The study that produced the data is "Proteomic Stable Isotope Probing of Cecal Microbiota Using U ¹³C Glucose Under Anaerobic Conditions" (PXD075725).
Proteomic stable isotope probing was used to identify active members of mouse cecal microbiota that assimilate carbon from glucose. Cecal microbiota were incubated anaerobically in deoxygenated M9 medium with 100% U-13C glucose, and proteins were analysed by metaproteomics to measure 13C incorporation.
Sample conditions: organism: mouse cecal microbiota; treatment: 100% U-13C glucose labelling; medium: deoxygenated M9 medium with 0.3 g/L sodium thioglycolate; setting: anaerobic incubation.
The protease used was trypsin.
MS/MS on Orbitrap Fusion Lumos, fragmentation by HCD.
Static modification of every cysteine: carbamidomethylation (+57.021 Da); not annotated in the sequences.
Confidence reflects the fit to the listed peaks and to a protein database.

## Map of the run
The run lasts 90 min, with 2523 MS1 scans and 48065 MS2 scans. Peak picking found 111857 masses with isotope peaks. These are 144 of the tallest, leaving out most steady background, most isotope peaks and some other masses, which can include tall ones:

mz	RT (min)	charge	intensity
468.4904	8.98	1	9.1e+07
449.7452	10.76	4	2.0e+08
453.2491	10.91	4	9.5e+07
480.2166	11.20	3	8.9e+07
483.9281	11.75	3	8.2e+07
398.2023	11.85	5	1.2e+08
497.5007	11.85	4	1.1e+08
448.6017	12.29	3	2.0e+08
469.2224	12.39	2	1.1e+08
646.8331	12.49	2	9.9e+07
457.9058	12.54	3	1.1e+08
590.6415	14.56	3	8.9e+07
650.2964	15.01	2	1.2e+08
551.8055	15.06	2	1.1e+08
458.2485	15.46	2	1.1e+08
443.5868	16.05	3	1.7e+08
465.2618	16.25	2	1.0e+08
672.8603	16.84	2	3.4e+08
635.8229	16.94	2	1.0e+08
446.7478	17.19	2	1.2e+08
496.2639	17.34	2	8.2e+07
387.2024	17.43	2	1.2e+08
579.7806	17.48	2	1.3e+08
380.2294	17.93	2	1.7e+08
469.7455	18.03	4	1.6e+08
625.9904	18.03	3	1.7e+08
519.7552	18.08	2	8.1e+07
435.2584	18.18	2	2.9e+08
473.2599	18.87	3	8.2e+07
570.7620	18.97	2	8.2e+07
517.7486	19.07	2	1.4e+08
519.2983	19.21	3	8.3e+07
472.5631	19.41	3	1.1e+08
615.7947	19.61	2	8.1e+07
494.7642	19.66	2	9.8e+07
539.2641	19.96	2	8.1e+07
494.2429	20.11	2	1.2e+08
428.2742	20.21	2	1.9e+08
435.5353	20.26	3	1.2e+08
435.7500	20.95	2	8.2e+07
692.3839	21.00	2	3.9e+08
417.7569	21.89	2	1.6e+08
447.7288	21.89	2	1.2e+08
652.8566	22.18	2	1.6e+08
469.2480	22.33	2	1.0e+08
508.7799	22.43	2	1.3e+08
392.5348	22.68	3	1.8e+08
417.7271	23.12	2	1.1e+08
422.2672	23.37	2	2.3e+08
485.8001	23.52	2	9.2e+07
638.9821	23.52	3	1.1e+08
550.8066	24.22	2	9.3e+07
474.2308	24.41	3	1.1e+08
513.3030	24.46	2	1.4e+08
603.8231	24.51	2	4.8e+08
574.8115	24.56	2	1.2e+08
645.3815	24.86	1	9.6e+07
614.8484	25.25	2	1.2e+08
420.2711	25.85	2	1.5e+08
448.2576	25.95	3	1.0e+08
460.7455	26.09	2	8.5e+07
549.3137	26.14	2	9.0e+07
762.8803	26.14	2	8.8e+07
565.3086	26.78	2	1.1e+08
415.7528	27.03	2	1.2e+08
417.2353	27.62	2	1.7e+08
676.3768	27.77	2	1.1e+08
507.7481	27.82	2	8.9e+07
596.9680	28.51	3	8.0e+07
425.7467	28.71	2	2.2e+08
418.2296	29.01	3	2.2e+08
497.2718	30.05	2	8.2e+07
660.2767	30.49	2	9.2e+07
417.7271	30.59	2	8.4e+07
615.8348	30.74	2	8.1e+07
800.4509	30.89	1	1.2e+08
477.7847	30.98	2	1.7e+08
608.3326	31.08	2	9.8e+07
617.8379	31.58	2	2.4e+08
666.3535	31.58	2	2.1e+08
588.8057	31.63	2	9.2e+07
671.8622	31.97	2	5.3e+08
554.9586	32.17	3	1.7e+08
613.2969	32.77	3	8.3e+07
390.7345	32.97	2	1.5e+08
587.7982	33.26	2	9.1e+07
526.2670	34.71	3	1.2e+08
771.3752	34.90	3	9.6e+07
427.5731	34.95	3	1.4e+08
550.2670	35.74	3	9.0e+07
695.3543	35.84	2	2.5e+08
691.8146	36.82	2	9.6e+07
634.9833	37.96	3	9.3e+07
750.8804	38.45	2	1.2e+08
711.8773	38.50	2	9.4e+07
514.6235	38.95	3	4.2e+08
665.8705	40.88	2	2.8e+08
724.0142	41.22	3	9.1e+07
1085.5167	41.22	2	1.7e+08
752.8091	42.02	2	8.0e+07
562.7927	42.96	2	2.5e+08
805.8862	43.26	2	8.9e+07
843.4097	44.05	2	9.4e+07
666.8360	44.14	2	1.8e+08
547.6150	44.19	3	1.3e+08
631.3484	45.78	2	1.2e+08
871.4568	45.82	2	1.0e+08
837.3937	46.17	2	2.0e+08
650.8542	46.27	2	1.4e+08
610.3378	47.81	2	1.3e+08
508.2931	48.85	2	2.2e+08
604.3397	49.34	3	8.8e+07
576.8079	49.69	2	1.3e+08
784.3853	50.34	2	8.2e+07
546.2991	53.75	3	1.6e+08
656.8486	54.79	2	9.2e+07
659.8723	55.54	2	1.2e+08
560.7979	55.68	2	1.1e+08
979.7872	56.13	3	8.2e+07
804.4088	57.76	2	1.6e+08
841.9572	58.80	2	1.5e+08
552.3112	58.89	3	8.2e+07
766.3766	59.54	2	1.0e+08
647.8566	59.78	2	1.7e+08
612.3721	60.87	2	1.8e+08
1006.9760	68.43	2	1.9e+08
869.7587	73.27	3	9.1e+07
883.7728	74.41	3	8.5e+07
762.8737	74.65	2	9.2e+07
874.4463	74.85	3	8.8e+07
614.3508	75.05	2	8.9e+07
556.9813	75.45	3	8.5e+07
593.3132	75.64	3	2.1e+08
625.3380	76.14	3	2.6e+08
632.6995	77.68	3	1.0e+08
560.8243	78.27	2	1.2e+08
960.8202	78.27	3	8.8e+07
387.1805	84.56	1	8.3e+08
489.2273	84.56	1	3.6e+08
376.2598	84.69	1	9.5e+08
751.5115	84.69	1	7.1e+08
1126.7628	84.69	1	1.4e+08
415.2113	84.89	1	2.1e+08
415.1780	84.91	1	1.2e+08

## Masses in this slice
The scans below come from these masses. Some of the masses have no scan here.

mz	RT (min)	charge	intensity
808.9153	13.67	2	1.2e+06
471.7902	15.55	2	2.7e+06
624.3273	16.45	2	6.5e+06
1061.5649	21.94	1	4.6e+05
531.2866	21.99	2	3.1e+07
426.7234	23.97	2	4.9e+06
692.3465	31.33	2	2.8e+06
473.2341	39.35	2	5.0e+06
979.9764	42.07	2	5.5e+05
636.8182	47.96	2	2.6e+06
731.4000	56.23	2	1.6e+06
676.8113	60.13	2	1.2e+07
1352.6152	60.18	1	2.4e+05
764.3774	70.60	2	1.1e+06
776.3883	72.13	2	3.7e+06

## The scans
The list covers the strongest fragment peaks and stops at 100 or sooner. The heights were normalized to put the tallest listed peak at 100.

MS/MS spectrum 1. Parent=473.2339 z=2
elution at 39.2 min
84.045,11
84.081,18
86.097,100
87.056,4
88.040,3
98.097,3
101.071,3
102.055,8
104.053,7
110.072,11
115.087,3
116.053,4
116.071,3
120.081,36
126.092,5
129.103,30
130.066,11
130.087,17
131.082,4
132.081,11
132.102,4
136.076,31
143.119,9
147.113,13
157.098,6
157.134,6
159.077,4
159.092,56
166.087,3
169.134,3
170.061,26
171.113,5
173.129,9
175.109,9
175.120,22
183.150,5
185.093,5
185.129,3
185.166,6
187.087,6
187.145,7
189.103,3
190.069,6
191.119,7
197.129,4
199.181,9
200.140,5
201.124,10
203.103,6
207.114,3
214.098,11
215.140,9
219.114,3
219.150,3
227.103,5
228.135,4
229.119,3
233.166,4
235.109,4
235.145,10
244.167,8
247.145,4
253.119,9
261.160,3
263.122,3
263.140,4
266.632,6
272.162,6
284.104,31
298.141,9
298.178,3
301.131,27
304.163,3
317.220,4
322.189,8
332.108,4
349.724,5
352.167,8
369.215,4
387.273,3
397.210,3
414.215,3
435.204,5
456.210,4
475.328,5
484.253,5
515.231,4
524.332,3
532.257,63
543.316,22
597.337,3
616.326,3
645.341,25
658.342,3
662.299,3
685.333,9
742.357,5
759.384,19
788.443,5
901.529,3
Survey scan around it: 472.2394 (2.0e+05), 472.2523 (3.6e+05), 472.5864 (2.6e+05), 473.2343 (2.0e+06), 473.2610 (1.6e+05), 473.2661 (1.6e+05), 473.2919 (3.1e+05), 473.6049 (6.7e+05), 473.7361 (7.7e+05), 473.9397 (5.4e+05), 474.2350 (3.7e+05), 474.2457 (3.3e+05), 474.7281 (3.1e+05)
Annotation: [(84.045, "imm. E-H2O"), (86.097, "imm. L/I"), (87.056, "imm. N"), (102.055, "imm. E"), (104.053, "imm. M"), (159.092, "imm. W"), (175.120, "y1"), (266.632, "y4++"), (284.104, "b2-NH3"), (301.131, "b2"), (304.163, "y2"), (414.215, "b3"), (435.204, "y3"), (515.231, "y4-NH3"), (532.257, "y4"), (645.341, "y5"), (742.357, "y6-NH3"), (759.384, "y6")]
Leading candidate: WNLPMER (99%)

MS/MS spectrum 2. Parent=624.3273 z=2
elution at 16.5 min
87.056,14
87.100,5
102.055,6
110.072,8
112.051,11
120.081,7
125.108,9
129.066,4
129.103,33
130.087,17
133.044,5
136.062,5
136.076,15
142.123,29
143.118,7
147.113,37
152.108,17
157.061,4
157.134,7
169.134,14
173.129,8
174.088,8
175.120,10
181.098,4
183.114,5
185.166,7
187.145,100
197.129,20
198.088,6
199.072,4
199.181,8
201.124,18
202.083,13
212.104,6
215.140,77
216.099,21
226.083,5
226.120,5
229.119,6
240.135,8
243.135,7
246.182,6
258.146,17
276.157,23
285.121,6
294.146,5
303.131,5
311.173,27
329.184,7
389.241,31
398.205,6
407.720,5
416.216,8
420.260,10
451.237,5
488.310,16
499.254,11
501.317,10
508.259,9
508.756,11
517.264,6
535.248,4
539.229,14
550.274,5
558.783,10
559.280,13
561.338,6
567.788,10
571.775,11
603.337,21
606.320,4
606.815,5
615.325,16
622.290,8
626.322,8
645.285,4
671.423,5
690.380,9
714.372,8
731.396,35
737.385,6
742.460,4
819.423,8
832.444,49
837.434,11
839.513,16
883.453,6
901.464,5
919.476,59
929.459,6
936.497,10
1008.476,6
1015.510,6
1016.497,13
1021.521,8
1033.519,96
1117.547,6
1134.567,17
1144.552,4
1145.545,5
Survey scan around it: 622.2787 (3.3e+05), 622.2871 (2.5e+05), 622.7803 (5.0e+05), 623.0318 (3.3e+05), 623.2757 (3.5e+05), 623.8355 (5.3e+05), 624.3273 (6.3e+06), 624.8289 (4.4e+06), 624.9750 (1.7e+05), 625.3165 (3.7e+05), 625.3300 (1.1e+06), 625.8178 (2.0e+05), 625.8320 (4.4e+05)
Annotation: [(87.056, "imm. N"), (102.055, "imm. E"), (129.103, "y1-H2O"), (130.087, "y1-NH3"), (147.113, "y1"), (174.088, "internal-NS-CO"), (187.145, "a2"), (197.129, "b2-H2O"), (198.088, "internal-TN-H2O"), (202.083, "internal-NS"), (215.140, "b2"), (216.099, "internal-TN"), (243.135, "internal-LE"), (258.146, "y2-H2O"), (276.157, "y2"), (285.121, "internal-TNS-H2O"), (303.131, "internal-TNS"), (311.173, "b3-H2O"), (329.184, "b3"), (389.241, "y3"), (398.205, "b4-H2O"), (407.720, "y7-H2O++"), (416.216, "b4"), (451.237, "y8-H2O++"), (488.310, "y4"), (499.254, "b5-H2O"), (508.259, "y9-H2O++"), (508.756, "y9-NH3++"), (517.264, "b5"), (558.783, "y10-H2O++"), (559.280, "y10-NH3++"), (567.788, "y10++"), (603.337, "y5"), (615.325, "precursor-H2O++"), (714.372, "y6-NH3"), (731.396, "y6"), (832.444, "y7"), (901.464, "y8-H2O"), (919.476, "y8"), (1015.510, "y9-H2O"), (1016.497, "y9-NH3"), (1033.519, "y9"), (1117.547, "y10-NH3"), (1134.567, "y10")]
Leading candidate: LTNSTQDVLEK (99%)

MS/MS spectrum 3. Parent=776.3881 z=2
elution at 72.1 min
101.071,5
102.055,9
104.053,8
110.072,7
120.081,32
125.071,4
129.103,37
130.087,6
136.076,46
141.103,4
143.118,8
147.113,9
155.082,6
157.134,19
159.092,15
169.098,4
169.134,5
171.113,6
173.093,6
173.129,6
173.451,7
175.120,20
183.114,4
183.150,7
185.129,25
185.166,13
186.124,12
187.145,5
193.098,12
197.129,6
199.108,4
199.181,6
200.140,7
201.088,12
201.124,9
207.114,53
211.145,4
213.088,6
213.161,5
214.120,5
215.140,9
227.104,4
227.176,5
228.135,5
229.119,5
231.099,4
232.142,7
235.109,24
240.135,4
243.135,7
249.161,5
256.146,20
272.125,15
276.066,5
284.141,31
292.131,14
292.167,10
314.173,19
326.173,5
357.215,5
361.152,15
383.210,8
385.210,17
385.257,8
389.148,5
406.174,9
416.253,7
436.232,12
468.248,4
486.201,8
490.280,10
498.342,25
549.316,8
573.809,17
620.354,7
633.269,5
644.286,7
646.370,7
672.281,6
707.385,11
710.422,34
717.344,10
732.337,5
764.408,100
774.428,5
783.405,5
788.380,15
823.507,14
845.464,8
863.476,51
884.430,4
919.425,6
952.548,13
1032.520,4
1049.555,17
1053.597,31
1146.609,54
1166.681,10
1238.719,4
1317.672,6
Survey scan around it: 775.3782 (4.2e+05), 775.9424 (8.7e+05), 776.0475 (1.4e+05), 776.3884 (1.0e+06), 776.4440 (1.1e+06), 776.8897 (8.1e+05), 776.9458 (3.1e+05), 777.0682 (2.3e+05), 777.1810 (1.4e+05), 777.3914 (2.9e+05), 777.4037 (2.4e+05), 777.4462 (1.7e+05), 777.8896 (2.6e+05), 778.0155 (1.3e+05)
Annotation: [(120.081, "imm. F"), (159.092, "imm. W"), (175.120, "y1"), (207.114, "a2"), (232.142, "y2"), (235.109, "b2"), (292.131, "b3"), (383.210, "internal-PWV"), (389.148, "b4-NH3"), (406.174, "b4"), (436.232, "y4"), (486.201, "b5-NH3"), (549.316, "y5"), (573.809, "y11++"), (620.354, "y6"), (672.281, "b6-NH3"), (707.385, "y7"), (764.408, "y8"), (788.380, "b7"), (845.464, "y9-H2O"), (863.476, "y9"), (1049.555, "y10"), (1146.609, "y11"), (1317.672, "y13")]
Leading candidate: SFGNPWVGSALGFGR (99%)
Probable co-eluting peptide: IAEALTELPDLPIR, charge 2, m/z 775.94; its peaks: b2 185.129, b3 314.173, b4 385.210, y3 385.257, y4 498.342, y6 710.422, y7 823.507, y8 952.548, y9 1053.597, y10 1166.681

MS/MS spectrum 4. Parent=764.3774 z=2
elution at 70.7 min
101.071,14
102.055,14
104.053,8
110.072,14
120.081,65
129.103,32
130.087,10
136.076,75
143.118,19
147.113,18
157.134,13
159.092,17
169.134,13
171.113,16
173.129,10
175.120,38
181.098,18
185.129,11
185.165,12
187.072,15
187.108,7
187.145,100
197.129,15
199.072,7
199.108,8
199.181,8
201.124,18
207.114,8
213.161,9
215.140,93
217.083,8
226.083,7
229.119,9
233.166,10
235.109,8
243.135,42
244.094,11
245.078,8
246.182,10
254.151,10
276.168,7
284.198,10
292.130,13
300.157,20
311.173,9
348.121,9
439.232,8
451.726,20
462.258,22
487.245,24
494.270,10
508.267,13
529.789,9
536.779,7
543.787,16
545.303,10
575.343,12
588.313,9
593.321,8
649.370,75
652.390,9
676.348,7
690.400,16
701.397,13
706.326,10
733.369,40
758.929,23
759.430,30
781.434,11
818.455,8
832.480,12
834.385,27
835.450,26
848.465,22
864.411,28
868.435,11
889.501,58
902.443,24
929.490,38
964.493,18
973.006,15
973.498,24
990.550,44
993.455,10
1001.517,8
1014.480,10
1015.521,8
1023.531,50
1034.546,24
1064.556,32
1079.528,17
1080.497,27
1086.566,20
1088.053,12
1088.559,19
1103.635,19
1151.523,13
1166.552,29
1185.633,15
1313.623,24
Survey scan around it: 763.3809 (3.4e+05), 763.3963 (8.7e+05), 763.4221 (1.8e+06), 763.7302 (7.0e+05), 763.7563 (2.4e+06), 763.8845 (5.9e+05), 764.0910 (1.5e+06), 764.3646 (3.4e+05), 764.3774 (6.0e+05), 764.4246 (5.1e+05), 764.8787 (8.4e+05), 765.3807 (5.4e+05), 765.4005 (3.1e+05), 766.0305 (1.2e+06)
Annotation: no ion series assigned
Leading candidate: none found
Several fragments fit a peptide of similar m/z: RKEMLEDIAVLTGGTVISEVK, charge 3, m/z 763.42; its peaks: y1 147.113, y2 246.182, y4 462.258, y5 575.343, y8 832.480, y9 889.501, b7 902.443, y10 990.550, b8 1015.521, b9 1086.566, y11 1103.635, b10 1185.633

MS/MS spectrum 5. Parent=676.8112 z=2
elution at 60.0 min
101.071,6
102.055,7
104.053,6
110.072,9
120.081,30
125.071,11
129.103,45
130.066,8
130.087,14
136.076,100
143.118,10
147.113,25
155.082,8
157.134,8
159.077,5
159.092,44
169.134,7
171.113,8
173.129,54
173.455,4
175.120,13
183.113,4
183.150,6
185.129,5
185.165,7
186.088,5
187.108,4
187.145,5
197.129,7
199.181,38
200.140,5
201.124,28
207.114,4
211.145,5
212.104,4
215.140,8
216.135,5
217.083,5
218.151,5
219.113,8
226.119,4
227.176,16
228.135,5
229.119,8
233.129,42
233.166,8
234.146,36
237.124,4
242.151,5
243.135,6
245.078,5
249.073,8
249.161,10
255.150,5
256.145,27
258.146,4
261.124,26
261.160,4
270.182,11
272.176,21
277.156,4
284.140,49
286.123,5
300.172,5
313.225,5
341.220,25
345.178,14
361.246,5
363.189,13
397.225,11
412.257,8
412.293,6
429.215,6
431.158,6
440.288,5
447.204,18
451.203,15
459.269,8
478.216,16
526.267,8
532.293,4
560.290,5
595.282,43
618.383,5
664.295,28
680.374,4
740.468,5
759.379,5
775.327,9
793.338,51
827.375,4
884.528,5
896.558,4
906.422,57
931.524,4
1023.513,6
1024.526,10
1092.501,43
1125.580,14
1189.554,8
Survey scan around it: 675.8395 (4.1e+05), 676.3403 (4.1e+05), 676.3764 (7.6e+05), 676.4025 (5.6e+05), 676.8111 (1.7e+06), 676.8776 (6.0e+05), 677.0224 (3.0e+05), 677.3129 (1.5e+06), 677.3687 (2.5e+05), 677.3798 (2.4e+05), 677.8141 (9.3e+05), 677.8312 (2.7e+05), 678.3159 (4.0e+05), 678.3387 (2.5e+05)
Annotation: [(102.055, "imm. E"), (129.103, "y1-H2O"), (130.087, "y1-NH3"), (136.076, "imm. Y"), (147.113, "y1"), (159.092, "imm. W"), (215.140, "internal-IE-CO"), (216.135, "y2-H2O"), (217.083, "internal-ES"), (233.129, "a2"), (234.146, "y2"), (243.135, "internal-IE"), (245.078, "internal-DE"), (256.145, "internal-PW-CO"), (261.124, "b2"), (272.176, "internal-WI-CO"), (284.140, "internal-PW"), (300.172, "internal-WI"), (345.178, "y3-H2O"), (363.189, "y3"), (397.225, "internal-PWI"), (429.215, "internal-WIE"), (431.158, "internal-EWD"), (447.204, "b3"), (478.216, "y4"), (526.267, "internal-PWIE"), (532.293, "a4"), (560.290, "b4"), (595.282, "y9++"), (664.295, "y5"), (775.327, "y6-H2O"), (793.338, "y6"), (827.375, "internal-PWIEWD"), (906.422, "y7"), (1092.501, "y8"), (1189.554, "y9")]
Leading candidate: YPWIEWDESK (99%)

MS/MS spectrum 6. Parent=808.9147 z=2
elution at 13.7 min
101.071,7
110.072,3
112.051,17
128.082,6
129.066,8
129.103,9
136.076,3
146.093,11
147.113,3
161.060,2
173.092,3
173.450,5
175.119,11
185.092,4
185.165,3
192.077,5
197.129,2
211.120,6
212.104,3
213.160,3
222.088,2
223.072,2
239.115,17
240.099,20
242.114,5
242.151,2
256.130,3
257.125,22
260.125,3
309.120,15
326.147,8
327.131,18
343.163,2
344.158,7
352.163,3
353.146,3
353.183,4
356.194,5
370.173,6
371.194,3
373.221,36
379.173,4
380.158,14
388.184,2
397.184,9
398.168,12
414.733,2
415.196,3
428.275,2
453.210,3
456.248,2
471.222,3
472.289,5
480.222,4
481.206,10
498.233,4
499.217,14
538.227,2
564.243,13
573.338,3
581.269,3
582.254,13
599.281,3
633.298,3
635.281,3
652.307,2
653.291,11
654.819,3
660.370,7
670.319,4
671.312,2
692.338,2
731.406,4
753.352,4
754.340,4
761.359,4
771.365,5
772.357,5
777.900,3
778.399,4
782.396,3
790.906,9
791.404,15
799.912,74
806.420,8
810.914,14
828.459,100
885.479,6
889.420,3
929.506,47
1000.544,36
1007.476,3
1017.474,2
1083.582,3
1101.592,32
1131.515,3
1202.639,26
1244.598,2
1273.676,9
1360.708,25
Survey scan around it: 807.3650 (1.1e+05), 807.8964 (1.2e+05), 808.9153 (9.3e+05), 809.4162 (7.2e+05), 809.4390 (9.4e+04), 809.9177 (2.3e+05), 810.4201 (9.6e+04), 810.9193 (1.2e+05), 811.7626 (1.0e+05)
Annotation: [(101.071, "a1"), (173.092, "internal-AT"), (175.119, "y1"), (197.129, "internal-VP"), (239.115, "b2-H2O"), (240.099, "b2-NH3"), (242.114, "internal-SAT-H2O"), (256.130, "internal-PAS"), (257.125, "b2"), (260.125, "internal-SAT"), (326.147, "b3-H2O"), (327.131, "b3-NH3"), (344.158, "b3"), (356.194, "y3-NH3"), (371.194, "internal-TATP"), (373.221, "y3"), (388.184, "internal-QSAT"), (397.184, "b4-H2O"), (398.168, "b4-NH3"), (414.733, "y8++"), (415.196, "b4"), (456.248, "y9-H2O++"), (472.289, "y4"), (498.233, "b5-H2O"), (499.217, "b5-NH3"), (573.338, "y5"), (599.281, "b6-H2O"), (660.370, "y6"), (670.319, "b7-H2O"), (731.406, "y7"), (771.365, "b8-H2O"), (799.912, "precursor-H2O++"), (828.459, "y8"), (929.506, "y9"), (1000.544, "y10"), (1083.582, "y11-H2O"), (1101.592, "y11"), (1202.639, "y12"), (1273.676, "y13"), (1360.708, "y14")]
Leading candidate: QQSATTATPASTVPTR (99%)

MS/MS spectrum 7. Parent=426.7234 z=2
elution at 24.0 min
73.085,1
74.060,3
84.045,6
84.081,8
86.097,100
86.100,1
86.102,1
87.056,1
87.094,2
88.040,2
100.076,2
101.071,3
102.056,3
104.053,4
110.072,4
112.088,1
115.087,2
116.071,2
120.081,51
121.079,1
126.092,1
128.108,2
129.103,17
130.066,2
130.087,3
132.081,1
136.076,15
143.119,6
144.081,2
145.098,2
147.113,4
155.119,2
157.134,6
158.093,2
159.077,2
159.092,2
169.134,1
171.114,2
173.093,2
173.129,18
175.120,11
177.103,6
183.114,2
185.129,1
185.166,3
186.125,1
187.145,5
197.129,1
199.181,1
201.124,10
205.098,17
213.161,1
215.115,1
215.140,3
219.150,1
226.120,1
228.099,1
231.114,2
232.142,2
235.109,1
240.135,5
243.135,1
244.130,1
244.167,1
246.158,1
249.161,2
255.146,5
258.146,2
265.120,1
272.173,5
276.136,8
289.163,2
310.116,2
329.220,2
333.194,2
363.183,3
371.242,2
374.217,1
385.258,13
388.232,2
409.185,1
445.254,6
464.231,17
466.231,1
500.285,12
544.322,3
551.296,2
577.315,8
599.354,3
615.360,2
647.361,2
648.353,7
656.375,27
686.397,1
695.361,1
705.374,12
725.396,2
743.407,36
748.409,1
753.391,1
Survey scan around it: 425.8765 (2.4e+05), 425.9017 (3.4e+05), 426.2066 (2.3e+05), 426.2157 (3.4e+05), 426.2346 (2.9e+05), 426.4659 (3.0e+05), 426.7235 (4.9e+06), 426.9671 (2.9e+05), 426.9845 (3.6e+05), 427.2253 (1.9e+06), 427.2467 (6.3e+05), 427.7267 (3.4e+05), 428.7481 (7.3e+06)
Annotation: [(74.060, "imm. T"), (86.097, "imm. L/I"), (104.053, "imm. M"), (112.088, "imm. R-NH3"), (120.081, "imm. F"), (157.134, "internal-AI-CO"), (158.093, "y1-NH3"), (175.120, "y1"), (177.103, "a2"), (185.129, "internal-AI"), (187.145, "internal-IT-CO"), (197.129, "internal-IT-H2O"), (205.098, "b2"), (215.115, "y2-NH3"), (215.140, "internal-IT"), (232.142, "y2"), (276.136, "b3"), (289.163, "y5++"), (363.183, "y3"), (464.231, "y4"), (577.315, "y5"), (648.353, "y6"), (705.374, "y7")]
Leading candidate: FGAITMGR (99%)

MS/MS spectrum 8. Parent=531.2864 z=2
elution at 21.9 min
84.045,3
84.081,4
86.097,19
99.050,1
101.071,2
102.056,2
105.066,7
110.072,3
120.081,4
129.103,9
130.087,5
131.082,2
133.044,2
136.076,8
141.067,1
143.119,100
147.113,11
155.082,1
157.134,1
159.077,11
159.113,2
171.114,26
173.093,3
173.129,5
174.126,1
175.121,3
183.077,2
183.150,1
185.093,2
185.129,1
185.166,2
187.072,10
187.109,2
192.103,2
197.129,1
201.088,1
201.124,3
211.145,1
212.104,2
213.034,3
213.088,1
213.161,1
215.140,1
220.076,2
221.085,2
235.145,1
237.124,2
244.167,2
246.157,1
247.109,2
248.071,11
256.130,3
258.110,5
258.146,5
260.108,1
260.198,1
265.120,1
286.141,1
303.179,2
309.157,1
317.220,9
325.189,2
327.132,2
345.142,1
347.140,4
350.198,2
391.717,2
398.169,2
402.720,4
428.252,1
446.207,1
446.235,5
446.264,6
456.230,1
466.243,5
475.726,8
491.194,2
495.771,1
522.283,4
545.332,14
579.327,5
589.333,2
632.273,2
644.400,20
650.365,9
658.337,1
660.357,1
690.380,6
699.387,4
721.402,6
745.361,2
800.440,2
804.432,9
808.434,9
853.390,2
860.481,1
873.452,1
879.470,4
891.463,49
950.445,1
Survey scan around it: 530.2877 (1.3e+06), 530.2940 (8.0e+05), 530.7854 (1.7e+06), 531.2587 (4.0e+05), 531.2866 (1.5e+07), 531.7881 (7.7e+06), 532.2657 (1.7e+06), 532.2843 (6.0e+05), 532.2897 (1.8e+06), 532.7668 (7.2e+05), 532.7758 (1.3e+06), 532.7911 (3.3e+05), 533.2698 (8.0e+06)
Annotation: [(84.045, "imm. E-H2O"), (84.081, "imm. K-NH3"), (86.097, "imm. L/I"), (102.056, "imm. E"), (129.103, "y1-H2O"), (130.087, "y1-NH3"), (133.044, "imm. C(cam)"), (143.119, "a2"), (147.113, "y1"), (159.077, "internal-EG-CO"), (159.113, "internal-VS-CO"), (171.114, "b2"), (187.072, "internal-EG"), (187.109, "internal-VS"), (220.076, "internal-SC-CO"), (248.071, "internal-SC"), (258.146, "b3"), (260.108, "internal-CV"), (260.198, "y2"), (286.141, "internal-VEG"), (317.220, "y3"), (347.140, "internal-VSC"), (402.720, "y7++"), (428.252, "y4-H2O"), (446.207, "internal-VSCV"), (446.235, "y8++"), (446.264, "y4"), (495.771, "y9++"), (522.283, "precursor-H2O++"), (545.332, "y5"), (644.400, "y6"), (745.361, "b7"), (804.432, "y7"), (873.452, "y8-H2O"), (891.463, "y8")]
Leading candidate: AVSCVVEGIK (99%)

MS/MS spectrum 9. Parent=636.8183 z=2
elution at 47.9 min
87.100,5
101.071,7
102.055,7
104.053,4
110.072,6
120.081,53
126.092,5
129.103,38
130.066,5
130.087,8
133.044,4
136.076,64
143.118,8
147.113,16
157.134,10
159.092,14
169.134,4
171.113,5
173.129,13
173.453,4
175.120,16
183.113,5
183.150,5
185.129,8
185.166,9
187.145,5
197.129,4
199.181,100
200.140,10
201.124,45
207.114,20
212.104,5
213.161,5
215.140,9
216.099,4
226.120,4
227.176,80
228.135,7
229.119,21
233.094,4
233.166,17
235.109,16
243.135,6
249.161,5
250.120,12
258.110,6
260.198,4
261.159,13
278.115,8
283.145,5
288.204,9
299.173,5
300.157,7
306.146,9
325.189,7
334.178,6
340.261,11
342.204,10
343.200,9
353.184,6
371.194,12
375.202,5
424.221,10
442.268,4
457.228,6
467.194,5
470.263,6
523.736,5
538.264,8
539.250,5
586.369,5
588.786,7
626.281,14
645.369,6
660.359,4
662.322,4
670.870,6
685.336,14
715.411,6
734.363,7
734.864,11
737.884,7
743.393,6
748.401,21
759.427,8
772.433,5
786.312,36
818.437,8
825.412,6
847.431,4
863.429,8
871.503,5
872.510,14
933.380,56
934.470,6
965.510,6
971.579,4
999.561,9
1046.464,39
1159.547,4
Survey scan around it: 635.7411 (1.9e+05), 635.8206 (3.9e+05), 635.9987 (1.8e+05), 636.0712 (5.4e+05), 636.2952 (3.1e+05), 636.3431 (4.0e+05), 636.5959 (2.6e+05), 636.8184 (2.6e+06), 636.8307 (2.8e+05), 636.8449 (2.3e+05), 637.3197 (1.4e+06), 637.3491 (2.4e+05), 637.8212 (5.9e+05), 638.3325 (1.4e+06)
Annotation: [(120.081, "imm. F"), (129.103, "y1-H2O"), (130.087, "y1-NH3"), (133.044, "imm. C(cam)"), (136.076, "imm. Y"), (147.113, "y1"), (199.181, "a2"), (227.176, "b2"), (250.120, "internal-YN-CO"), (261.159, "y2"), (278.115, "internal-YN"), (340.261, "b3"), (424.221, "y3"), (467.194, "y7++"), (523.736, "y8++"), (539.250, "y4"), (626.281, "y5"), (786.312, "y6"), (933.380, "y7"), (1046.464, "y8"), (1159.547, "y9")]
Leading candidate: LLIFCSDYNK (99%)

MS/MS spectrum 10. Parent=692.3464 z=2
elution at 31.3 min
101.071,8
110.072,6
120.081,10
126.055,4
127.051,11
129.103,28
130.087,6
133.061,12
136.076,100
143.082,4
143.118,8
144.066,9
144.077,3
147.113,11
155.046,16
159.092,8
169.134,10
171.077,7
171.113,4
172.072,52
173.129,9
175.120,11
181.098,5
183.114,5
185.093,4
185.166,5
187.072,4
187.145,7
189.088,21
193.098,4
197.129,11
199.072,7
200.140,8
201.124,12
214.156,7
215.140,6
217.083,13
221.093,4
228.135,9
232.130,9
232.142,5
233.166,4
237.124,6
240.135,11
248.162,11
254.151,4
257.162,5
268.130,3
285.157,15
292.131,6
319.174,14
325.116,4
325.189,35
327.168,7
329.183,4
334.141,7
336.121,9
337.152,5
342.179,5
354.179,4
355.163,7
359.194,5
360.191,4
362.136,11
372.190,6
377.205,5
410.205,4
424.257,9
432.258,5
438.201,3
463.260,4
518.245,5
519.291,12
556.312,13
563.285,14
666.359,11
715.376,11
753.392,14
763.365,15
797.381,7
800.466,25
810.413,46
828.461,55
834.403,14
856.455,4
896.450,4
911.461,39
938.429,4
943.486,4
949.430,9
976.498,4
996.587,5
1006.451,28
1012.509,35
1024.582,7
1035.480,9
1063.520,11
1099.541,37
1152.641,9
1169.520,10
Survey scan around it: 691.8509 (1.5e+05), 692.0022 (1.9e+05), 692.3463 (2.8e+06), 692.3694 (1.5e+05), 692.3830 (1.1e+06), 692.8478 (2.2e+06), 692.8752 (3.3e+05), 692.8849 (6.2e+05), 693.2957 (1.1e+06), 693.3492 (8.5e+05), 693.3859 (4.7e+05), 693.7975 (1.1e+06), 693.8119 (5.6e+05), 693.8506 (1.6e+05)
Annotation: [(120.081, "imm. F"), (144.077, "a2"), (155.046, "b2-NH3"), (172.072, "b2"), (175.120, "y1"), (232.142, "y2"), (257.162, "a3"), (268.130, "b3-NH3"), (285.157, "b3"), (292.131, "internal-GSF"), (319.174, "y3"), (354.179, "b4-H2O"), (355.163, "b4-NH3"), (372.190, "b4"), (432.258, "y4"), (519.291, "y5"), (666.359, "y6"), (753.392, "y7"), (810.413, "y8"), (911.461, "y9"), (1012.509, "y10"), (1099.541, "y11")]
Leading candidate: GNLSTTGSFSISGR (99%)

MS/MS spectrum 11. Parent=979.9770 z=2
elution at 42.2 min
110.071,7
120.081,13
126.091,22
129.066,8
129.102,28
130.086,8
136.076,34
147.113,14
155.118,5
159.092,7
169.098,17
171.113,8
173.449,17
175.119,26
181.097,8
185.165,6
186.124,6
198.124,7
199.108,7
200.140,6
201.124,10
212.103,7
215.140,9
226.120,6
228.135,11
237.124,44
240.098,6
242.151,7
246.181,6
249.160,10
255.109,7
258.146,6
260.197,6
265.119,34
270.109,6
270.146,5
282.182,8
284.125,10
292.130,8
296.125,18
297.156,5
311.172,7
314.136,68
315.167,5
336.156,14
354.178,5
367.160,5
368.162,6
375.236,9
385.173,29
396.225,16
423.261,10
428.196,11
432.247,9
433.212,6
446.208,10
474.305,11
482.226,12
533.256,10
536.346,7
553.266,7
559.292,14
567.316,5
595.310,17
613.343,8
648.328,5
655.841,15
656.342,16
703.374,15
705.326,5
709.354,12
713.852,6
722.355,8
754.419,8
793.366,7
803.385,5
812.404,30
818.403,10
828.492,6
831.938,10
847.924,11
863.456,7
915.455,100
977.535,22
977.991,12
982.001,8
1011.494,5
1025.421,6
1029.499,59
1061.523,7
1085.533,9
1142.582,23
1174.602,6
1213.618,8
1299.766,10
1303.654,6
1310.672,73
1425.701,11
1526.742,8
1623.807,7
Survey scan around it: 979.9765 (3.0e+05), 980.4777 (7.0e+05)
Annotation: [(136.076, "imm. Y"), (169.098, "internal-AP"), (171.113, "internal-PT-CO"), (175.119, "y1"), (181.097, "internal-PT-H2O"), (199.108, "internal-PT"), (200.140, "internal-LN-CO"), (201.124, "internal-VT"), (212.103, "internal-NP"), (228.135, "internal-LN"), (237.124, "a2"), (265.119, "b2"), (270.146, "internal-APT"), (282.182, "internal-PAL"), (284.125, "internal-DPA"), (296.125, "internal-PTD-H2O"), (314.136, "internal-PTD"), (336.156, "b3"), (375.236, "y3"), (385.173, "internal-APTD"), (396.225, "internal-PALN"), (433.212, "b4"), (474.305, "y4"), (482.226, "internal-PTDPA"), (595.310, "internal-PTDPAL"), (655.841, "y12++"), (656.342, "y12++ M+1"), (703.374, "y6"), (812.404, "y15++"), (818.403, "y7"), (847.924, "y16++"), (915.455, "y8"), (1011.494, "y9-H2O"), (1029.499, "y9"), (1142.582, "y10"), (1213.618, "y11"), (1310.672, "y12"), (1425.701, "y13"), (1526.742, "y14"), (1623.807, "y15")]
Leading candidate: TYAPTDPALNPDNDVTVR (99%)

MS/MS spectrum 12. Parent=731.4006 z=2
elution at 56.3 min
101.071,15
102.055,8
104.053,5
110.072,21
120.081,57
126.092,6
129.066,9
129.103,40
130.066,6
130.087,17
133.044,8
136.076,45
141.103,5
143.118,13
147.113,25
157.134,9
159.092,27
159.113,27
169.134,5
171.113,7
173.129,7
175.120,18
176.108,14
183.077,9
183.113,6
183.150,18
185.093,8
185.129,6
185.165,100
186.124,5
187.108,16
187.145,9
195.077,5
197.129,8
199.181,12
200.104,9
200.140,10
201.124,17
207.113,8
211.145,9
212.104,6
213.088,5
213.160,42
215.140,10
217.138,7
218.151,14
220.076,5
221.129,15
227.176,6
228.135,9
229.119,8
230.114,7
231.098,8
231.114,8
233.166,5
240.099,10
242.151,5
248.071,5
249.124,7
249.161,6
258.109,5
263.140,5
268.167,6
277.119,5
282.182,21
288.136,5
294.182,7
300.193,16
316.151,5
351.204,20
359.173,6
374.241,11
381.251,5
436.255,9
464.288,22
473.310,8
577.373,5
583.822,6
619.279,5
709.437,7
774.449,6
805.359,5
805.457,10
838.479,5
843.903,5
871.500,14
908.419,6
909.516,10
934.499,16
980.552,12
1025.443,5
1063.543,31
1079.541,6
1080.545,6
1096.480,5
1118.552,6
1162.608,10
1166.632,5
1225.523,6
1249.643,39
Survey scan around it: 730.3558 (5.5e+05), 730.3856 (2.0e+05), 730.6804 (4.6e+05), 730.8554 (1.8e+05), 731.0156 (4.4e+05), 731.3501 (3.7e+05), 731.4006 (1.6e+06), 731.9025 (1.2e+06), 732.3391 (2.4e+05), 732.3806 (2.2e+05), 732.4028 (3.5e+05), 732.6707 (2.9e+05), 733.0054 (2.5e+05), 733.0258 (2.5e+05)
Annotation: [(102.055, "imm. E"), (120.081, "imm. F"), (129.103, "y1-H2O"), (130.087, "y1-NH3"), (147.113, "y1"), (185.165, "a2"), (213.160, "b2"), (282.182, "b3-H2O"), (294.182, "y2"), (300.193, "b3"), (316.151, "internal-SVE"), (351.204, "y3"), (381.251, "b4-H2O"), (464.288, "y4"), (577.373, "y5"), (805.457, "y7"), (934.499, "y8"), (1063.543, "y9"), (1162.608, "y10"), (1249.643, "y11")]
Leading candidate: IVSVEENNILGFK (99%)

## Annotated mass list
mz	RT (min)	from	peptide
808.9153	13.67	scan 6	QQSATTATPASTVPTR
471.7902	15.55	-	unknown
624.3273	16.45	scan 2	LTNSTQDVLEK
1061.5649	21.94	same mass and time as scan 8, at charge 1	AVSCVVEGIK
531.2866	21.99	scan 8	AVSCVVEGIK
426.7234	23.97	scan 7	FGAITMGR
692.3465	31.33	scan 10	GNLSTTGSFSISGR
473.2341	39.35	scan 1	WNLPMER
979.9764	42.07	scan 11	TYAPTDPALNPDNDVTVR
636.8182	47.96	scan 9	LLIFCSDYNK
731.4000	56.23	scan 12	IVSVEENNILGFK
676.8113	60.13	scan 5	YPWIEWDESK
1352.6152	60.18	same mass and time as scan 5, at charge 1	YPWIEWDESK
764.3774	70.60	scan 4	unknown
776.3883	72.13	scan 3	SFGNPWVGSALGFGR